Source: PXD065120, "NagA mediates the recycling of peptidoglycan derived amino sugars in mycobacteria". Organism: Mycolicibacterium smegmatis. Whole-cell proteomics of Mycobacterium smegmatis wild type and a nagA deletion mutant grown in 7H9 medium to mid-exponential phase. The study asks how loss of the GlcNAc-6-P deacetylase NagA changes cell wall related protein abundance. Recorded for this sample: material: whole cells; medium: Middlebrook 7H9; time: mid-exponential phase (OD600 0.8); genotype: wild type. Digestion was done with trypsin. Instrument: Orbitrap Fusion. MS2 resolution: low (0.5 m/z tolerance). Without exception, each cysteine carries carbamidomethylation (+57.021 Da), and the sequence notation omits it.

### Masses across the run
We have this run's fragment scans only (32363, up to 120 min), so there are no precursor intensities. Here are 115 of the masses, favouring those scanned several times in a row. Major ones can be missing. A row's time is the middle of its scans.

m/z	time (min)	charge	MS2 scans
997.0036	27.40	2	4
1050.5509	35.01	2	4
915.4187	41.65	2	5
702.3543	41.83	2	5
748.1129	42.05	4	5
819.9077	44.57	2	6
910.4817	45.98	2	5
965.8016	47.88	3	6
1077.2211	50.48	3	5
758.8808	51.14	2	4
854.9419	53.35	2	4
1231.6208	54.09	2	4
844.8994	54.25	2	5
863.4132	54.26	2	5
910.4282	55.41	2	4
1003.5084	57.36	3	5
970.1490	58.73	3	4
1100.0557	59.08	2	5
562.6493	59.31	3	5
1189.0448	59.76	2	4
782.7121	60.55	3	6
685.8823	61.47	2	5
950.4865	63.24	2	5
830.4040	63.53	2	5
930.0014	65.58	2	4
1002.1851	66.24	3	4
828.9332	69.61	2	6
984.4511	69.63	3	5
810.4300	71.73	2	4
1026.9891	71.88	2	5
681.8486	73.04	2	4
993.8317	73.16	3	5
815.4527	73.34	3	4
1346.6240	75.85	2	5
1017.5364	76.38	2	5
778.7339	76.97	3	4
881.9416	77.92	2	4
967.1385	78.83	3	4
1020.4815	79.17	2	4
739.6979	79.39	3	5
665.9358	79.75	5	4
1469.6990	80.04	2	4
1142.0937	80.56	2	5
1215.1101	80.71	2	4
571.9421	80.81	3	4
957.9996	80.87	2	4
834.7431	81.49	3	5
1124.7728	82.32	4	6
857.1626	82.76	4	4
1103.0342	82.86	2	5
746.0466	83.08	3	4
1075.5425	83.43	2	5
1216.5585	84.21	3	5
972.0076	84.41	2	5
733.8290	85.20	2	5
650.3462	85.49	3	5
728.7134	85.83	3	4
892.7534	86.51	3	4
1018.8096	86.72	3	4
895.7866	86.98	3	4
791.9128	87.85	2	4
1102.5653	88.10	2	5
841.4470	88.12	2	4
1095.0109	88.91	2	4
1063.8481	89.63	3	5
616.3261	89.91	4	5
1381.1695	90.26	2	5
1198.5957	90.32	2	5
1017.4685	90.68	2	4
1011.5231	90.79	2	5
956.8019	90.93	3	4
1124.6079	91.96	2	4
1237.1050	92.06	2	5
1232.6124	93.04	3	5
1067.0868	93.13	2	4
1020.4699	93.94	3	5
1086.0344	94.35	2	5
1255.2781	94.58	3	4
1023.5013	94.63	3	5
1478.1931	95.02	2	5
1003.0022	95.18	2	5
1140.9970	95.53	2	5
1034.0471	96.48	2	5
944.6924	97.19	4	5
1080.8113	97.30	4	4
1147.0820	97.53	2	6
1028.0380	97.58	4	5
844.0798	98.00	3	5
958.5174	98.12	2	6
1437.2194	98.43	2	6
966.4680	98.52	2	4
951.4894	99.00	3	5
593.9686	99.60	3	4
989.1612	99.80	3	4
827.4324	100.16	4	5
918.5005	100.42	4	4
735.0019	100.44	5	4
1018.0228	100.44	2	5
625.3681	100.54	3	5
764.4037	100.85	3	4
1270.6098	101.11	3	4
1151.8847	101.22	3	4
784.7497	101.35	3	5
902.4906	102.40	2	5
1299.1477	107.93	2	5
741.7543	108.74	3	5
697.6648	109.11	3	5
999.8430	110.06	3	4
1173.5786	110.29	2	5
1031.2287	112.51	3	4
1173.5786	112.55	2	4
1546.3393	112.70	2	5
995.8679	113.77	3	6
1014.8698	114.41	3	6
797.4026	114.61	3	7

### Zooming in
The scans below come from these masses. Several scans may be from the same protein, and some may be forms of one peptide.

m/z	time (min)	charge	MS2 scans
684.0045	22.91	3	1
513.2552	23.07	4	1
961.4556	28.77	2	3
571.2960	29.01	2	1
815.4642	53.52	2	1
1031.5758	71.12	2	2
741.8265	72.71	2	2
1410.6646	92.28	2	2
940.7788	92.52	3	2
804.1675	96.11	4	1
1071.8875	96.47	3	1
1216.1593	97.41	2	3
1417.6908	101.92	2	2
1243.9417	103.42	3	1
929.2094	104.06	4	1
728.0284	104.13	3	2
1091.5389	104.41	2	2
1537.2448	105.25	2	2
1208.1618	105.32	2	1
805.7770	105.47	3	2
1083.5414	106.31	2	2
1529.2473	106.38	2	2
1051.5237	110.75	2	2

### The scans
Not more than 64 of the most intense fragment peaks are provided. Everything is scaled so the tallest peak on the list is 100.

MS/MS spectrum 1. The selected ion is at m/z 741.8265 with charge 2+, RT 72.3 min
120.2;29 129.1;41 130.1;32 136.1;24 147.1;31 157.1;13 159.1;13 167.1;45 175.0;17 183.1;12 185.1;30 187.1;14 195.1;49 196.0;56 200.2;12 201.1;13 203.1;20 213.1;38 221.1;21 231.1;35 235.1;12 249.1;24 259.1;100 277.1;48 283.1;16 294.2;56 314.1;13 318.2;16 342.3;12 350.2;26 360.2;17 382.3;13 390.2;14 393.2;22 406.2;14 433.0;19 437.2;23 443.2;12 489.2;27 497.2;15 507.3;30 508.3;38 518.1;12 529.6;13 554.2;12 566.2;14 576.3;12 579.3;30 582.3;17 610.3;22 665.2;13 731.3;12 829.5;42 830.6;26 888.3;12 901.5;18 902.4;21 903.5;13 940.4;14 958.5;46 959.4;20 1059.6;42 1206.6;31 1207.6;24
Fragment annotation: 259.1 b2-H2O, 294.2 y2, 277.1 b2, 958.5 y8, 829.5 y7, 1059.6 y9, 129.1 y1-H2O, 508.3 y4, 1206.6 y10, 147.1 y1, 507.3 b4-H2O, 579.3 y5, 120.2 immonium F, 830.6 y7+i, 1207.6 y10+i, 136.1 immonium Y, 249.1 a2, 393.2 y3, 959.4 y8+i, 497.2 a4, 940.4 y8-H2O, 406.2 b3-H2O
Match: EM[+15.9949]FTESYADVFK, confident
Source protein: Aconitate hydratase A (acnA, A0QX20)

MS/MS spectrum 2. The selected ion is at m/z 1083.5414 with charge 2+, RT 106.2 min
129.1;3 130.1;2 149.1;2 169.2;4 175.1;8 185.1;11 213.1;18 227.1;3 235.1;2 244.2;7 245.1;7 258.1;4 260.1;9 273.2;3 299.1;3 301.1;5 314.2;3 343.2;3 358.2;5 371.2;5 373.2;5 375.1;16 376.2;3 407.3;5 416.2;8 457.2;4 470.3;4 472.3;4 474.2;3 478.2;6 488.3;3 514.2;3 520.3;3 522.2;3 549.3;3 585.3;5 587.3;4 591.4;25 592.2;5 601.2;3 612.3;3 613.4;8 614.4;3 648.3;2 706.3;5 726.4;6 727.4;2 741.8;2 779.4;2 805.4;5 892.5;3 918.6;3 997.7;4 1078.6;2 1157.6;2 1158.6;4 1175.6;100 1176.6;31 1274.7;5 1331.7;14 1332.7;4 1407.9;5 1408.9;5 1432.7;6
Fragment annotation: 1175.6 y10, 1176.6 y10+i, 591.4 y5, 213.1 b2, 1331.7 y12, 185.1 a2, 175.1 y1, 478.2 y4, 407.3 y3, 592.2 y5+i, 1274.7 y11, 805.4 y7, 1332.7 y12+i, 587.3 b5, 1158.6 y10-NH3, 472.3 b4, 918.6 y8, 892.5 b8, 1078.6 y9, 1157.6 y10-H2O
Match: VIMQDFTGVPCIVDLATMR, confident
Source protein: Aconitate hydratase A (acnA, A0QX20)

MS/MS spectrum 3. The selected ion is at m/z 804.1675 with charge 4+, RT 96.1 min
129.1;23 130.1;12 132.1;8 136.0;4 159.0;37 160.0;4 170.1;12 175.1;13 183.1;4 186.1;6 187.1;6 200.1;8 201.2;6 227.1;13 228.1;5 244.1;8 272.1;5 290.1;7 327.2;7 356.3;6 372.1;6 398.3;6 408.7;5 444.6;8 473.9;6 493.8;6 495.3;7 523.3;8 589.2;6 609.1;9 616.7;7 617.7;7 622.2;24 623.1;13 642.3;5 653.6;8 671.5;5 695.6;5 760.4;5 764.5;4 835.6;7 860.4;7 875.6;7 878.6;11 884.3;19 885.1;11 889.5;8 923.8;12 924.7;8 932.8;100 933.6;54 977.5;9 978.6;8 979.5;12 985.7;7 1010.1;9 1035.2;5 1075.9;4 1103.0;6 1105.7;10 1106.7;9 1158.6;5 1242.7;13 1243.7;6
Fragment annotation: 932.8 y17²⁺, 159.0 immonium W, 622.2 y17³⁺ or y10²⁺, 884.3 y16²⁺, 1242.7 y10, 175.1 y1, 227.1 b2-NH3, 878.6 y7, 1105.7 y9, 977.5 y8, 1010.1 y28³⁺, 1106.7 y9+i, 244.1 b2, 835.6 y15²⁺, 372.1 b3, 1243.7 y10+i, 671.5 y11²⁺, 136.0 immonium Y, 764.5 y6
Match: WGQGAFDDFKVVPPGTGIVHQVNIEYLAR, fairly confident
Source protein: Aconitate hydratase A (acnA, A0QX20)

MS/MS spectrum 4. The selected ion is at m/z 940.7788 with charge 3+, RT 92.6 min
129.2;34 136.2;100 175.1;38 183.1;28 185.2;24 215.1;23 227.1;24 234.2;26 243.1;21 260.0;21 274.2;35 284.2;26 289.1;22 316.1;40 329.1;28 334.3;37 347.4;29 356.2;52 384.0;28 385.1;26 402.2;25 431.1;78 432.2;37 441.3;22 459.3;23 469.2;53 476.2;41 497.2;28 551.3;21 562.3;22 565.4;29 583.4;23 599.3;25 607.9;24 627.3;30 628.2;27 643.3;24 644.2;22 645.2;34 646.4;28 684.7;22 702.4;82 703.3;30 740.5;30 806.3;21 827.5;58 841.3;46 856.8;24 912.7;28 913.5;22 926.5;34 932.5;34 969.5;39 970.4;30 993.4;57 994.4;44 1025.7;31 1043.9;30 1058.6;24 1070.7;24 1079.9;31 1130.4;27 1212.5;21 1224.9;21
Fragment annotation: 136.2 immonium Y, 702.4 y6, 476.2 y4, 316.1 b3-H2O, 969.5 y9, 334.3 b3, 926.5 b17²⁺, 129.2 y1-H2O, 970.4 y9+i, 703.3 y6+i, 347.4 y3, 329.1 y3-H2O, 912.7 y8, 497.2 b4, 234.2 y2, 1070.7 y10, 459.3 y4-NH3
Match: LGYYLGGYGCTTCIGNTGPLPEEISK, fairly confident
Source protein: Aconitate hydratase A (acnA, A0QX20)

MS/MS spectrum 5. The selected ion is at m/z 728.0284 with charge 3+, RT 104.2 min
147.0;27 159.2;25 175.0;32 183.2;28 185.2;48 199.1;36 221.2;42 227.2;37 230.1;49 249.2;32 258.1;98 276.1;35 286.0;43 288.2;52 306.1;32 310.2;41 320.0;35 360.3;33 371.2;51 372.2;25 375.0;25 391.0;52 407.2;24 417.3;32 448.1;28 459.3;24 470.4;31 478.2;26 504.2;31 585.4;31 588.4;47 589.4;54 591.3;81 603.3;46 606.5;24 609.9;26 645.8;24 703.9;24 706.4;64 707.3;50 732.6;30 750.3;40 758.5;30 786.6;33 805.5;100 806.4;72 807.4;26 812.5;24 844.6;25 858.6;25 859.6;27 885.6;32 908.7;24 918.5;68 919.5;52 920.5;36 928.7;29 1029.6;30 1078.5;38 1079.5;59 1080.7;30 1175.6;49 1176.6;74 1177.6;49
Against scan 2, the neutral mass is about 16.00 Da heavier. Shared peaks include scan 2's y1, y3, y4, y5, y7, y8, y9 and y10. Moved by the same mass: scan 2's b5 to 603.3.
Fragment annotation: 805.5 y7, 591.3 y5, 918.5 y8, 706.4 y6, 288.2 y2-H2O, 1175.6 y10, 185.2 a2, 588.4 y10²⁺, 603.3 b5, 750.3 b6, 1078.5 y9, 360.3 b3, 175.0 y1, 306.1 y2, 504.2 b9²⁺, 478.2 y4, 407.2 y3
Match: VIM[+15.9949]QDFTGVPCIVDLATMR, confident
Source protein: Aconitate hydratase A (acnA, A0QX20)

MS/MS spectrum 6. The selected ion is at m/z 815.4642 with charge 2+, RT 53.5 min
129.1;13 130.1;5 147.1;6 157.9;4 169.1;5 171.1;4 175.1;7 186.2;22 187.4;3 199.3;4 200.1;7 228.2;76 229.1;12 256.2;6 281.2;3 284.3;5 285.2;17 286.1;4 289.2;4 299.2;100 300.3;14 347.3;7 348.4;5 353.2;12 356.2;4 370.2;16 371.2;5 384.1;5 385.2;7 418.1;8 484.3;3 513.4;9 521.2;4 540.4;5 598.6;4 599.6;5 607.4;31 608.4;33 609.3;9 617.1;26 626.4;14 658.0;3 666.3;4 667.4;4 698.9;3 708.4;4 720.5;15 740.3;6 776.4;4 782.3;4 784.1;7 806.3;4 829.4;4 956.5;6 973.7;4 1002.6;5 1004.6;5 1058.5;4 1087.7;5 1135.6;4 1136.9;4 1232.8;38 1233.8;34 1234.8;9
Fragment annotation: 299.2 b3, 228.2 b2, 1232.8 y11, 1233.8 y11+i, 607.4 y5, 617.1 y11²⁺, 370.2 a4, 720.5 y6, 129.1 y1-H2O, 200.1 a2, 347.3 y3, 147.1 y1, 1135.6 y10, 281.2 b3-H2O
Match: LNAVPGTEKLPYSLK, confident
Source protein: Aconitate hydratase A (acnA, A0QX20)

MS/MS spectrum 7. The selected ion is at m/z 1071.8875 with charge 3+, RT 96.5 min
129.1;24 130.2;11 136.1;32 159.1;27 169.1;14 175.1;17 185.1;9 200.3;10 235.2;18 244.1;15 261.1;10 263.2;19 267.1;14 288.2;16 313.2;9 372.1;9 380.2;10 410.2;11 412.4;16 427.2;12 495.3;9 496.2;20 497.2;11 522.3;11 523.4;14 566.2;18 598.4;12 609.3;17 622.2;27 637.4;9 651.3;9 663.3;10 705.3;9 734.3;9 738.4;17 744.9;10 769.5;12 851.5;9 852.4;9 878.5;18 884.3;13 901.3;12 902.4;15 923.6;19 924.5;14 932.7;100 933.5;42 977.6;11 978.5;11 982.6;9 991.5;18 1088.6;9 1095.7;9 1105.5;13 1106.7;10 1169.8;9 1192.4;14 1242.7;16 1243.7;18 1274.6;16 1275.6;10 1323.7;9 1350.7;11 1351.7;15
Same neutral mass as scan 3, in a different charge state and at about the same time. The peaks in common include scan 3's b3, y1, y7, y8, y9, y10, y16²⁺ and y17²⁺.
Fragment annotation: 932.7 y17²⁺, 136.1 immonium Y, 622.2 y17³⁺ or y10²⁺, 159.1 immonium W, 878.5 y7, 175.1 y1, 1242.7 y10, 244.1 b2, 1105.5 y9, 884.3 y16²⁺, 977.6 y8, 1350.7 b12, 522.3 y4, 1106.7 y9+i, 1323.7 y11-H2O, 1095.7 y20²⁺, 651.3 y5, 1088.6 y9-NH3, 852.4 b16²⁺, 372.1 b3
Match: WGQGAFDDFKVVPPGTGIVHQVNIEYLAR, fairly confident
Source protein: Aconitate hydratase A (acnA, A0QX20)

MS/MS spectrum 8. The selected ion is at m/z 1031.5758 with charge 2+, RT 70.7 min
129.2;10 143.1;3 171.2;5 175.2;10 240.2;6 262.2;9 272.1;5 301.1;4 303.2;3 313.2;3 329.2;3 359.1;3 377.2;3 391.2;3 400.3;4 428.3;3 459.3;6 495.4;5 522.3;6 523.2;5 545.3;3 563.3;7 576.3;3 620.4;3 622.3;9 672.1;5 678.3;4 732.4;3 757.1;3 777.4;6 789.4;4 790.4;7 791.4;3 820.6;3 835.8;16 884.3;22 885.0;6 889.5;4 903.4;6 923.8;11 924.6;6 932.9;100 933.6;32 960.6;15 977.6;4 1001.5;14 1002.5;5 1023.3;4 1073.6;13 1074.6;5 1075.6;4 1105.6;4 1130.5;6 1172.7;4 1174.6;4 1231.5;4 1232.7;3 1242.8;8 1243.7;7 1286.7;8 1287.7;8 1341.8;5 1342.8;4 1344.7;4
Relative to scan 7, this peptide measures about 1151.50 Da lighter. Recurring here: scan 7's y1, y4, y8, y9, y10, y16²⁺ and y17²⁺.
Fragment annotation: 932.9 y17²⁺, 884.3 y16²⁺, 835.8 y15²⁺, 960.6 y8-NH3, 923.8 y17-H2O²⁺, 175.2 y1, 622.3 y10²⁺, 1242.8 y10, 1243.7 y10+i, 522.3 y4, 1341.8 y11, 171.2 a2, 1105.6 y9, 977.6 y8, 1342.8 y11+i, 820.6 b9, 359.1 y3
Match: VVPPGTGIVHQVNIEYLAR, confident
Source protein: Aconitate hydratase A (acnA, A0QX20)

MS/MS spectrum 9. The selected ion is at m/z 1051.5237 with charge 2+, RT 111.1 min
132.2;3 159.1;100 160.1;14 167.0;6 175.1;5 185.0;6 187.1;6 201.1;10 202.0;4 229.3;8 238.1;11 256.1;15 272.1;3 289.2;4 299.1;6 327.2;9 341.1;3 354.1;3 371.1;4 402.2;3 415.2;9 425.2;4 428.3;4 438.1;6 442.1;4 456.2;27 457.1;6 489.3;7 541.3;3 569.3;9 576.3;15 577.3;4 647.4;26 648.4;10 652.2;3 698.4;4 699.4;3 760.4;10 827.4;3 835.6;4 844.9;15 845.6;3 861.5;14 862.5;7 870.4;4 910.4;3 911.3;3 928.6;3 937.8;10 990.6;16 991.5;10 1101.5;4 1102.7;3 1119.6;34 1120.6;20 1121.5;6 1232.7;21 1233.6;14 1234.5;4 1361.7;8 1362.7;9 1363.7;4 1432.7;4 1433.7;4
Fragment annotation: 159.1 immonium W, 1119.6 y10, 647.4 y6, 1232.7 y11, 1120.6 y10+i, 990.6 y9, 844.9 y16²⁺, 576.3 y5, 1233.6 y11+i, 861.5 y8, 937.8 y17²⁺, 991.5 y9+i, 648.4 y6+i, 201.1 a2, 760.4 y7, 415.2 b3, 229.3 b2, 1361.7 y12, 489.3 y4, 862.5 y8+i, 175.1 y1, 870.4 b8, 1433.7 y13+i, 1432.7 y13, 289.2 y2, 1101.5 y10-H2O, 577.3 y5+i, 652.2 b6-H2O, 1102.7 y10-H2O+i, 272.1 y2-NH3, 402.2 y3
Match: DIWPSAAEIEETIASSINR, confident
Source protein: Aconitate hydratase A (acnA, A0QX20)

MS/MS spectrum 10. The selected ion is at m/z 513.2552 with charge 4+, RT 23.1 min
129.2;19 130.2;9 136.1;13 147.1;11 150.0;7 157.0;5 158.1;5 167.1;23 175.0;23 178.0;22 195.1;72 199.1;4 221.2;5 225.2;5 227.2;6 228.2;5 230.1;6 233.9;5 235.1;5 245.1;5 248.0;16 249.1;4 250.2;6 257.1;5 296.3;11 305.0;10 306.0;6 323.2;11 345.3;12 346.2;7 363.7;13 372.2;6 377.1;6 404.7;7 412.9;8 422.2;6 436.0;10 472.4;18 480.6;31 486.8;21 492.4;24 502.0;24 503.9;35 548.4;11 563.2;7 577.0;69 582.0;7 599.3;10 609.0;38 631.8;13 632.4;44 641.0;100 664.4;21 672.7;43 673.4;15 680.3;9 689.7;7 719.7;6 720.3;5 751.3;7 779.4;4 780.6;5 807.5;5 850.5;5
Fragment annotation: 129.2 y1-H2O, 248.0 y2, 136.1 immonium Y, 147.1 y1, 436.0 b7²⁺, 305.0 b5²⁺, 227.2 b2-NH3, 377.1 y3, 230.1 y2-H2O
Match: KDIHNYVEQNHPTPETK, confident
Source protein: Aconitate hydratase A (acnA, A0QX20)

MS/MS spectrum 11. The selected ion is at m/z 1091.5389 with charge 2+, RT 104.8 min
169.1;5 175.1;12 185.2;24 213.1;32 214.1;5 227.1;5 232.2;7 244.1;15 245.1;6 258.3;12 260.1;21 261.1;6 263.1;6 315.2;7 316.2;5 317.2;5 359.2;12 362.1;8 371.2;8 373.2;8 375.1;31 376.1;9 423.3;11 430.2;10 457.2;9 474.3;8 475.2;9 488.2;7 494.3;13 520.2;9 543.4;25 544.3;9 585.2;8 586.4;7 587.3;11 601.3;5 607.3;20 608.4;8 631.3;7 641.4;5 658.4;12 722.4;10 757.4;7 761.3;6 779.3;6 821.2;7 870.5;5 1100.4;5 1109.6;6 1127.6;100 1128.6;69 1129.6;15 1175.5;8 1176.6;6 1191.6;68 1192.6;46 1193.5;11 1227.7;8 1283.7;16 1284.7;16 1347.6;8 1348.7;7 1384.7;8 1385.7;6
Relative to scan 2, the neutral mass is about 15.99 Da heavier. Shared peaks include scan 2's b2, b5 and y1. Shifted by that mass: that scan's y3 to 423.3, y4 to 494.3, y5 to 607.3, y10 to 1191.6, y12 to 1347.6.
Fragment annotation: 1191.6 y10, 1192.6 y10+i, 213.1 b2, 185.2 a2, 607.3 y5, 494.3 y4, 175.1 y1, 587.3 b5, 423.3 y3, 722.4 y6, 608.4 y5+i, 1347.6 y12, 1348.7 y12+i
Match: VIMQDFTGVPCIVDLATM[+15.9949]R, confident
Source protein: Aconitate hydratase A (acnA, A0QX20)

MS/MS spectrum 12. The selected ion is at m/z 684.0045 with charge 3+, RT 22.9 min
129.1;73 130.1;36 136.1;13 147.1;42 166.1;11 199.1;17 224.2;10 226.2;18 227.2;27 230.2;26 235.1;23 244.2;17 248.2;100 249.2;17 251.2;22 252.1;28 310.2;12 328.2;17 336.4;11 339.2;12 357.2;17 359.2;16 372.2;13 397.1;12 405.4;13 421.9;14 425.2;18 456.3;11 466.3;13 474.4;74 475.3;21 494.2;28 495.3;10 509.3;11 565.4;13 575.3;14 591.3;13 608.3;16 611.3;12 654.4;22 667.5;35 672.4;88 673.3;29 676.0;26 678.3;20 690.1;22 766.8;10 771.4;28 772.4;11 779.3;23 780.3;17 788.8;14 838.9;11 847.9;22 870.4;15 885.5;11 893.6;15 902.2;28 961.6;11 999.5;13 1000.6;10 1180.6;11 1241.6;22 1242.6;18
Fragment annotation: 248.2 y2, 672.4 y6, 474.4 y4, 129.1 y1-H2O, 147.1 y1, 673.3 y6+i, 771.4 b6, 494.2 b4, 902.2 b15²⁺, 227.2 b2-NH3, 230.2 y2-H2O, 690.1 b11²⁺, 1241.6 b10, 475.3 y4+i, 678.3 precursor-H2O³⁺, 1242.6 b10+i, 226.2 b2-H2O, 244.2 b2, 357.2 b3, 608.3 b5, 870.4 b7, 788.8 b13²⁺, 575.3 y5, 405.4 y7²⁺, 999.5 b8, 466.3 a4, 136.1 immonium Y, 339.2 b3-H2O, 456.3 y4-H2O, 772.4 b6+i, 1180.6 y10, 961.6 y16²⁺, 495.3 b4+i, 1000.6 b8+i
Match: KDIHNYVEQNHPTPETK, confident
Source protein: Aconitate hydratase A (acnA, A0QX20)

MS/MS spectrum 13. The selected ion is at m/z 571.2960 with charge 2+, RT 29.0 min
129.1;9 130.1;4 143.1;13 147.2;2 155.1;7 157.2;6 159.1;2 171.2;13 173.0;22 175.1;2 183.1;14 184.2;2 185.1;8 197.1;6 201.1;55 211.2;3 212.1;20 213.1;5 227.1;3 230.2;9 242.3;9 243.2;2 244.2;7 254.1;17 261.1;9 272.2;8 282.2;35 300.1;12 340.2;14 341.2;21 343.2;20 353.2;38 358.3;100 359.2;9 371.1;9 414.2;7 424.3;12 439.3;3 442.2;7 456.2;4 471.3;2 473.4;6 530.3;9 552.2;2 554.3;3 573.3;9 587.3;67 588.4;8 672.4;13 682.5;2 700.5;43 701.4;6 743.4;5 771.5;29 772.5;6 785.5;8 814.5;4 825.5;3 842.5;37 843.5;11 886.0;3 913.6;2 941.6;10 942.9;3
Fragment annotation: 358.3 y3, 587.3 y6, 201.1 b2, 700.5 y7, 353.2 b4-H2O, 842.5 y9, 282.2 b3-H2O, 771.5 y8, 173.0 a2, 341.2 y3-NH3, 343.2 a4, 340.2 y3-H2O, 183.1 b2-H2O, 424.3 b5-H2O, 300.1 b3, 843.5 y9+i, 941.6 y10, 129.1 y1-H2O, 261.1 y2, 530.3 y5, 371.1 b4, 359.2 y3+i, 588.4 y6+i, 272.2 a3, 414.2 a5, 244.2 y2-NH3, 442.2 b5, 473.4 y4, 701.4 y7+i, 772.5 y8+i, 456.2 y4-NH3, 825.5 y9-NH3, 682.5 y7-H2O, 147.2 y1, 471.3 y10²⁺
Match: EAVAALGGDPNK, confident
Source protein: Aconitate hydratase A (acnA, A0QX20)

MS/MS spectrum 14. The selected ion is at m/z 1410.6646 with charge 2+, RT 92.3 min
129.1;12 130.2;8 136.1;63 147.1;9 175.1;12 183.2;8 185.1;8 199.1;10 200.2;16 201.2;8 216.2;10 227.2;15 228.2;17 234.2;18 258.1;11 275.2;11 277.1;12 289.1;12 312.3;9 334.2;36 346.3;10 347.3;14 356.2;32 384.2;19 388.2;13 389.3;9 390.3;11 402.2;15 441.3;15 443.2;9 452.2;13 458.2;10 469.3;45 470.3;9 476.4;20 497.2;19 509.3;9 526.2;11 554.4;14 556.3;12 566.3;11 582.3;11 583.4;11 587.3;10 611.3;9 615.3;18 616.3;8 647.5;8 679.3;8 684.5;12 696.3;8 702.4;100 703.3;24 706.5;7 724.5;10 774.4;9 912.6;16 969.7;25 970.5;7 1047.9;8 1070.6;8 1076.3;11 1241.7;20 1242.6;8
Same neutral mass as scan 4, at another charge and at about the same time. Shared peaks include that scan's b4, y2, y3, y4, y6, y8, y9 and y10.
Fragment annotation: 702.4 y6, 136.1 immonium Y, 469.3 a4, 334.2 b3, 969.7 y9, 703.3 y6+i, 1241.7 y12, 476.4 y4, 497.2 b4, 234.2 y2, 912.6 y8, 347.3 y3, 684.5 y6-H2O, 129.1 y1-H2O, 582.3 a5, 724.5 b7, 216.2 y2-H2O, 147.1 y1, 1070.6 y10, 1242.6 y12+i, 696.3 a7, 970.5 y9+i, 706.5 b7-H2O
Match: LGYYLGGYGCTTCIGNTGPLPEEISK, fairly confident
Source protein: Aconitate hydratase A (acnA, A0QX20)

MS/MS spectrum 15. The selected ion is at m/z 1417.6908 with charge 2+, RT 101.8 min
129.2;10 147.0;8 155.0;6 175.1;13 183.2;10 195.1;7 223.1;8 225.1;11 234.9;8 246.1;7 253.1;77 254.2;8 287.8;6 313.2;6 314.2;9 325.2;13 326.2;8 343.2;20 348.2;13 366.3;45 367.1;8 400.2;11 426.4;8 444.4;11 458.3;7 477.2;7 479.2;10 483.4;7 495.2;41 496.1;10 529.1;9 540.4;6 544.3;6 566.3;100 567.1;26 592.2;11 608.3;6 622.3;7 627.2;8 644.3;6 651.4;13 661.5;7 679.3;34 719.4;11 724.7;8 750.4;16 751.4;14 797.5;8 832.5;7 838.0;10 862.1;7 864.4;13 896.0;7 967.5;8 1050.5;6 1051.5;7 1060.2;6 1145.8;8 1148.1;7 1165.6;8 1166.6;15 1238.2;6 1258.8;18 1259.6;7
Fragment annotation: 566.3 b5, 253.1 b2, 366.3 b3, 495.2 b4, 679.3 b6, 567.1 b5+i, 343.2 y3, 1258.8 y11, 750.4 b7, 348.2 b3-H2O, 175.1 y1, 325.2 y3-H2O, 651.4 a6, 864.4 b8, 225.1 a2, 444.4 y4, 719.4 y6, 496.1 b4+i, 367.1 b3+i, 426.4 y4-H2O, 1165.6 b10, 477.2 b4-H2O, 246.1 y2, 832.5 y7, 1050.5 b9
Match: DHIEAIANWDPNAEPSIEIQFTPAR, confident
Source protein: Aconitate hydratase A (acnA, A0QX20)

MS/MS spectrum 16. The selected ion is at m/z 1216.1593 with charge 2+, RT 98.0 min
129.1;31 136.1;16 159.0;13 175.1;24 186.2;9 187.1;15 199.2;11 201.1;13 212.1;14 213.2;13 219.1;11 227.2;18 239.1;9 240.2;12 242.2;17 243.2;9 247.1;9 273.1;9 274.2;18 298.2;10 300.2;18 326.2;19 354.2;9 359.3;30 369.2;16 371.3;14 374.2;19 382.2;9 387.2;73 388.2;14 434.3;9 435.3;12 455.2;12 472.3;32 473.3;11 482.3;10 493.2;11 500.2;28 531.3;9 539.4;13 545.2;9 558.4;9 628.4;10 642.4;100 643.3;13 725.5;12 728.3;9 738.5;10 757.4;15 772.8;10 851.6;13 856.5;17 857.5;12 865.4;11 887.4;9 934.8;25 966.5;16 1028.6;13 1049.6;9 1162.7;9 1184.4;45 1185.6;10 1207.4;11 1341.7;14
Fragment annotation: 387.2 b4, 472.3 a5, 359.3 a4, 500.2 b5, 175.1 y1, 966.5 y18²⁺, 369.2 b4-H2O, 388.2 b4+i, 201.1 b2, 851.6 y7, 240.2 b3-H2O, 725.5 b7, 435.3 y3, 1207.4 precursor-H2O²⁺, 628.4 b6, 482.3 b5-H2O, 1162.7 y10
Match: LSGEIKPGVTATDVVLTVTDM[+15.9949]LR, fairly confident
Source protein: Aconitate hydratase A (acnA, A0QX20)

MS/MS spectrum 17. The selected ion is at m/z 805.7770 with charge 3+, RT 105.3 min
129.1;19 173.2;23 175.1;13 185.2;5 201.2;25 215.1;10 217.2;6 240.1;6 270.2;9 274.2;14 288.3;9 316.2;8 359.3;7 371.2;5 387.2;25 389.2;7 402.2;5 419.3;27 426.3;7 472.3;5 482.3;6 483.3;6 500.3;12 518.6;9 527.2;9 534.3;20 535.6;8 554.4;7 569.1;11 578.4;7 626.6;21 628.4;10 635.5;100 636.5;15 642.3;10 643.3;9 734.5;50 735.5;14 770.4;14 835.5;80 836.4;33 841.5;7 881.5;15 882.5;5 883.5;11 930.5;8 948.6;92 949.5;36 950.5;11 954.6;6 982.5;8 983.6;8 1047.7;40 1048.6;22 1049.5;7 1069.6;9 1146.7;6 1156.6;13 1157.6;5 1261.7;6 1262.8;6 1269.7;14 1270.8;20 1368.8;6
Relative to scan 16, this peptide measures about 15.99 Da lighter. Shared peaks include scan 16's b2, b4, b5, b6 and y1. Shifted by that mass: scan 16's y3 to 419.3, y7 to 835.5, y10 to 1146.7.
Fragment annotation: 635.5 b13²⁺, 948.6 y8, 835.5 y7, 734.5 y6 or b15²⁺, 1047.7 y9, 949.5 y8+i, 836.4 y7+i, 419.3 y3, 201.2 b2, 387.2 b4, 173.2 a2, 1048.6 y9+i, 626.6 b13-H2O²⁺, 534.3 y4, 881.5 b9, 1269.7 b13, 175.1 y1, 500.3 b5, 569.1 b12-H2O²⁺, 628.4 b6, 288.3 y2, 527.2 b11²⁺, 270.2 y2-H2O, 982.5 b10, 930.5 y8-H2O, 841.5 b17²⁺, 1368.8 b14, 954.6 a10, 482.3 b5-H2O, 1146.7 y10, 1261.7 y11, 240.1 b3-H2O, 402.2 y3-NH3, 882.5 b9+i, 472.3 a5
Match: LSGEIKPGVTATDVVLTVTDMLR, confident
Source protein: Aconitate hydratase A (acnA, A0QX20)

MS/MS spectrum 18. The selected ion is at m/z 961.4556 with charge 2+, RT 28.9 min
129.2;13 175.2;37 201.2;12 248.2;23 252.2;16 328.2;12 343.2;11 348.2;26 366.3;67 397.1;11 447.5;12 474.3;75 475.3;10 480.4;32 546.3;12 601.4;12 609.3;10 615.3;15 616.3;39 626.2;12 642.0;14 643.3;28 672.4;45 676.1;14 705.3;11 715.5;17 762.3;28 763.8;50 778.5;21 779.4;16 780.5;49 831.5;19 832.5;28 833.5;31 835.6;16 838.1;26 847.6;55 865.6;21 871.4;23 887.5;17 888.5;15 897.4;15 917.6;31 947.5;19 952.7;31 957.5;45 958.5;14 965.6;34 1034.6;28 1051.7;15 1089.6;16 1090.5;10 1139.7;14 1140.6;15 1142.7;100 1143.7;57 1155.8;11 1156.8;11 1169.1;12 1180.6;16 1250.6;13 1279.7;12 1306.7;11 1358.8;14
Against scan 12, the neutral mass is about 128.10 Da lighter. Shared peaks include that scan's y2, y4, y6 and y10. Shifted by that mass, divided by the ion's charge: that scan's b4 to 366.3 (b3 here), b5 to 480.4 (b4 here), b6 to 643.3 (b5 here), b8 to 871.4 (b7 here), b15²⁺ to 838.1 (b14²⁺ here).
Fragment annotation: 474.3 y4, 366.3 b3, 847.6 y14²⁺, 672.4 y6, 480.4 b4, 952.7 precursor-H2O²⁺, 643.3 b5, 838.1 b14²⁺, 348.2 b3-H2O, 871.4 b7, 248.2 y2, 1180.6 y10, 615.3 a5, 1051.7 y9, 1250.6 b10, 129.2 y1-H2O, 1279.7 y11, 626.2 b5-NH3, 201.2 a2, 475.3 y4+i
Match: DIHNYVEQNHPTPETK, confident
Source protein: Aconitate hydratase A (acnA, A0QX20)

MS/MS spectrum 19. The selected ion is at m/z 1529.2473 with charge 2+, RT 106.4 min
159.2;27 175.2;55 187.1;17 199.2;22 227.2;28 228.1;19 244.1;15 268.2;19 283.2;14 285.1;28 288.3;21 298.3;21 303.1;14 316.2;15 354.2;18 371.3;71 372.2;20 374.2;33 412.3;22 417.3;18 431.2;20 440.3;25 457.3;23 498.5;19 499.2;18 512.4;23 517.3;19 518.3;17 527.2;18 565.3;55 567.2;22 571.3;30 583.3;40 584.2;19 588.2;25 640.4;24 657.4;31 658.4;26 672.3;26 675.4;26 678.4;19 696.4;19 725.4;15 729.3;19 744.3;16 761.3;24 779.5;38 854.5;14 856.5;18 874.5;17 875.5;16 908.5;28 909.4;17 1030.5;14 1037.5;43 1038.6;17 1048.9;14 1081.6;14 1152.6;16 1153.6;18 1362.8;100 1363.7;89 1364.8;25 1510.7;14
Fragment annotation: 1362.8 y11, 1363.7 y11+i, 565.3 y4, 175.2 y1, 1037.5 y8, 779.5 y6, 657.4 b7-H2O, 571.3 b6-NH3, 908.5 y7, 675.4 b7, 440.3 b5-NH3, 588.2 b6, 457.3 b5, 288.3 y2, 268.2 b3-H2O, 678.4 y5, 909.4 y7+i, 1038.6 y8+i, 1152.6 y9, 744.3 a8, 1030.5 b10-H2O
Match: ATLGNMSPEFGSTAAIFPIDEETINYLR, confident
Source protein: Aconitate hydratase A (acnA, A0QX20)

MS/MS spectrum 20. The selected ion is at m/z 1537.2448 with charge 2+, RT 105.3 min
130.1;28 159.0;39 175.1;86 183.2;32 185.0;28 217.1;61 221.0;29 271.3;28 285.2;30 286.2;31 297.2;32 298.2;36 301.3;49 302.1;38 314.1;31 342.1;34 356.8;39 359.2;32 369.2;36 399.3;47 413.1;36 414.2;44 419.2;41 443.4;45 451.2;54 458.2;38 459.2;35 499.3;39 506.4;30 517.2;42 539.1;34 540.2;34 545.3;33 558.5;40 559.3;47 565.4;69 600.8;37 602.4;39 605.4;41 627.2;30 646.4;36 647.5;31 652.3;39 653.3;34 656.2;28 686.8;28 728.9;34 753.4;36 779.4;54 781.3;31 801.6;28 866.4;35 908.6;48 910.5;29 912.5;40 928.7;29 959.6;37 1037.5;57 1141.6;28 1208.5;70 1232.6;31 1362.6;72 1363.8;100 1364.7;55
Against scan 19, this peptide measures about 15.99 Da heavier. Recurring here: that scan's y1, y4, y6, y7, y8 and y11.
Fragment annotation: 175.1 y1, 1362.6 y11, 1208.5 b12, 565.4 y4, 1037.5 y8, 451.2 y3, 779.4 y6, 908.6 y7, 286.2 b3, 271.3 y2-NH3
Match: ATLGNM[+15.9949]SPEFGSTAAIFPIDEETINYLR, fairly confident
Source protein: Aconitate hydratase A (acnA, A0QX20)

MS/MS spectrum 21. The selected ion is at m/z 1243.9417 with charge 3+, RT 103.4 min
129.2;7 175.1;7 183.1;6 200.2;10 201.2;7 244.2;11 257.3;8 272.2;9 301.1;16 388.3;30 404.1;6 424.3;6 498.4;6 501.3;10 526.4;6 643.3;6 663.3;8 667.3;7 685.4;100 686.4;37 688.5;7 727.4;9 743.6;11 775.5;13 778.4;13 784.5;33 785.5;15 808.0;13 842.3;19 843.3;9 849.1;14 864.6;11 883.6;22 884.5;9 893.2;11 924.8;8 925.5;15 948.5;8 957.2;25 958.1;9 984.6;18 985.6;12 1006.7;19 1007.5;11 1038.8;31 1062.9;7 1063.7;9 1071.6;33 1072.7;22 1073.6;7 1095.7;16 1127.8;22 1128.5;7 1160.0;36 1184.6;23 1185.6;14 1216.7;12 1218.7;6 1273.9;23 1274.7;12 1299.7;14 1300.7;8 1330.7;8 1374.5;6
Fragment annotation: 685.4 y7, 686.4 y7+i, 1160.0 b19²⁺, 784.5 y8, 1071.6 y11, 1038.8 b17²⁺, 388.3 y4, 957.2 b16²⁺, 1273.9 b21²⁺, 1184.6 y12, 883.6 y9, 1072.7 y11+i, 842.3 b7, 984.6 y10, 301.1 y3, 785.5 y8+i, 1299.7 y13, 849.1 b14²⁺, 1185.6 y12+i, 775.5 b13²⁺, 985.6 y10+i, 244.2 y2, 200.2 b2, 501.3 y5, 843.3 b7+i, 884.5 y9+i, 727.4 b6, 257.3 b3, 1300.7 y13+i, 667.3 y7-H2O, 183.1 b2-NH3, 404.1 b4
Match: AQGM[+15.9949]WHDPEREPVFSEYLELDLSTVVPSISGPK, confident
Source protein: Aconitate hydratase A (acnA, A0QX20)

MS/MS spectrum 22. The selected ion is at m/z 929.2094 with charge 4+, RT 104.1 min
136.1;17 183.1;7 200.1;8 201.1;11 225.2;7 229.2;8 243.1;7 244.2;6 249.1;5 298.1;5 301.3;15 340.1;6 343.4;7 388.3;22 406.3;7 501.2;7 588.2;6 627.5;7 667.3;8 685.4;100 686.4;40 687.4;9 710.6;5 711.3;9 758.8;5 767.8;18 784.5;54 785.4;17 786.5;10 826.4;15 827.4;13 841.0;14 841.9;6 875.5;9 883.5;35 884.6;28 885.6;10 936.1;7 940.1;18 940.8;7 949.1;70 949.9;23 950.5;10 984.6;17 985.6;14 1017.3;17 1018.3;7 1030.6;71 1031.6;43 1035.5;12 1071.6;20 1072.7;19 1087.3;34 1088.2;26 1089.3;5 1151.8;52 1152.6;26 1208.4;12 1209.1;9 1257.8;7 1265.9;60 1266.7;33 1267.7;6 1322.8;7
Against scan 21, this peptide measures about 15.99 Da lighter. Shared peaks include scan 21's y3, y4, y5, y7, y8, y9, y10 and y11. Moved by the same mass, divided by the ion's charge: that scan's b6 to 711.3, b7 to 826.4, b14²⁺ to 841.0, b16²⁺ to 949.1, b17²⁺ to 1030.6.
Fragment annotation: 685.4 y7, 1030.6 b17²⁺, 949.1 b16²⁺, 1265.9 b21²⁺, 784.5 y8, 1151.8 b19²⁺, 686.4 y7+i, 883.5 y9, 1087.3 b18²⁺, 388.3 y4, 1071.6 y11, 940.1 b16-H2O²⁺, 136.1 immonium Y, 984.6 y10, 785.4 y8+i, 826.4 b7, 301.3 y3, 841.0 b14²⁺, 1208.4 b20²⁺ or b10, 711.3 b6, 200.1 b2, 229.2 a3, 343.4 y7²⁺, 183.1 b2-NH3, 501.2 y5, 588.2 y6
Match: AQGMWHDPEREPVFSEYLELDLSTVVPSISGPK, confident
Source protein: Aconitate hydratase A (acnA, A0QX20)

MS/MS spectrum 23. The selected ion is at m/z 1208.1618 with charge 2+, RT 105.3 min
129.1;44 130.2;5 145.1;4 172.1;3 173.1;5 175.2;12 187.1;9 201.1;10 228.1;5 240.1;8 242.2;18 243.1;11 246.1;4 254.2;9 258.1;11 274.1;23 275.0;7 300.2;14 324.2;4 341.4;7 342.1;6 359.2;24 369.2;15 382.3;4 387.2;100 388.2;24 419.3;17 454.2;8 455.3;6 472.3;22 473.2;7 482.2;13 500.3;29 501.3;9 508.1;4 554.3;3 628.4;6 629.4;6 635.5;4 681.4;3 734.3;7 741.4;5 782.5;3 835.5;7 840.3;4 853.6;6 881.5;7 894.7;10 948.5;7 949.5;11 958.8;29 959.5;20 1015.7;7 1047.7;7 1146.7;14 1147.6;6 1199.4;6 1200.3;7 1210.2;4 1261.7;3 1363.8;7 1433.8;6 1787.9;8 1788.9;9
The same neutral mass as scan 17, in a different charge state and at about the same time. Recurring here: that scan's b9, y1, y3, y7, y8, y9, y10 and y11.
Fragment annotation: 387.2 b4, 500.3 b5, 958.8 y18²⁺, 388.2 b4+i, 359.2 a4, 472.3 a5, 419.3 y3, 369.2 b4-H2O, 1146.7 y10, 482.2 b5-H2O, 175.2 y1, 949.5 y18-H2O²⁺, 258.1 b3, 894.7 y17²⁺, 201.1 b2, 501.3 b5+i, 1788.9 y17+i, 240.1 b3-H2O, 1787.9 y17, 948.5 y8, 881.5 b9, 835.5 y7, 1047.7 y9, 1147.6 y10+i, 853.6 a9, 628.4 b6, 1433.8 y13, 173.1 a2, 1261.7 y11, 782.5 b8
Match: LSGEIKPGVTATDVVLTVTDMLR, confident
Source protein: Aconitate hydratase A (acnA, A0QX20)

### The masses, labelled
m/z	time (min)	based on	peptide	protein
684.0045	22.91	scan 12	KDIHNYVEQNHPTPETK	acnA
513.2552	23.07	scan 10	KDIHNYVEQNHPTPETK	acnA
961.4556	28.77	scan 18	DIHNYVEQNHPTPETK	acnA
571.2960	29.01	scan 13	EAVAALGGDPNK	acnA
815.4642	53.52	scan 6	LNAVPGTEKLPYSLK	acnA
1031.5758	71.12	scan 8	VVPPGTGIVHQVNIEYLAR	acnA
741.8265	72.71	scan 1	EM[+15.9949]FTESYADVFK	acnA
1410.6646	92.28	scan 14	LGYYLGGYGCTTCIGNTGPLPEEISK	acnA
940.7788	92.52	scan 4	LGYYLGGYGCTTCIGNTGPLPEEISK	acnA
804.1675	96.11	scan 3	WGQGAFDDFKVVPPGTGIVHQVNIEYLAR	acnA
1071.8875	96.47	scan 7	WGQGAFDDFKVVPPGTGIVHQVNIEYLAR	acnA
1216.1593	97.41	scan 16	LSGEIKPGVTATDVVLTVTDM[+15.9949]LR	acnA
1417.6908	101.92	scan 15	DHIEAIANWDPNAEPSIEIQFTPAR	acnA
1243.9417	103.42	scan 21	AQGM[+15.9949]WHDPEREPVFSEYLELDLSTVVPSISGPK	acnA
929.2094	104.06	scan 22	AQGMWHDPEREPVFSEYLELDLSTVVPSISGPK	acnA
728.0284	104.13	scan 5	VIM[+15.9949]QDFTGVPCIVDLATMR	acnA
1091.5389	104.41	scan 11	VIMQDFTGVPCIVDLATM[+15.9949]R	acnA
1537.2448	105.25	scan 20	ATLGNM[+15.9949]SPEFGSTAAIFPIDEETINYLR	acnA
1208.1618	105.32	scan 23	LSGEIKPGVTATDVVLTVTDMLR	acnA
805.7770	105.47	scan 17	LSGEIKPGVTATDVVLTVTDMLR	acnA
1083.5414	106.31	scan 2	VIMQDFTGVPCIVDLATMR	acnA
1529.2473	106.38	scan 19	ATLGNMSPEFGSTAAIFPIDEETINYLR	acnA
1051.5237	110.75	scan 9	DIWPSAAEIEETIASSINR	acnA

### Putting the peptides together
- Scans 1, 2, 3, 4, 5, 6, 7, 8, 9, 10, 11, 12, 13, 14, 15, 16, 17, 18, 19, 20, 21, 22 and 23: 14 peptides of Aconitate hydratase A (acnA, A0QX20). These scans cover residues 32-46, 64-119, 165-193, 253-275, 300-327, 345-377, 394-410, 535-560 and 629-659 of its 943 residues.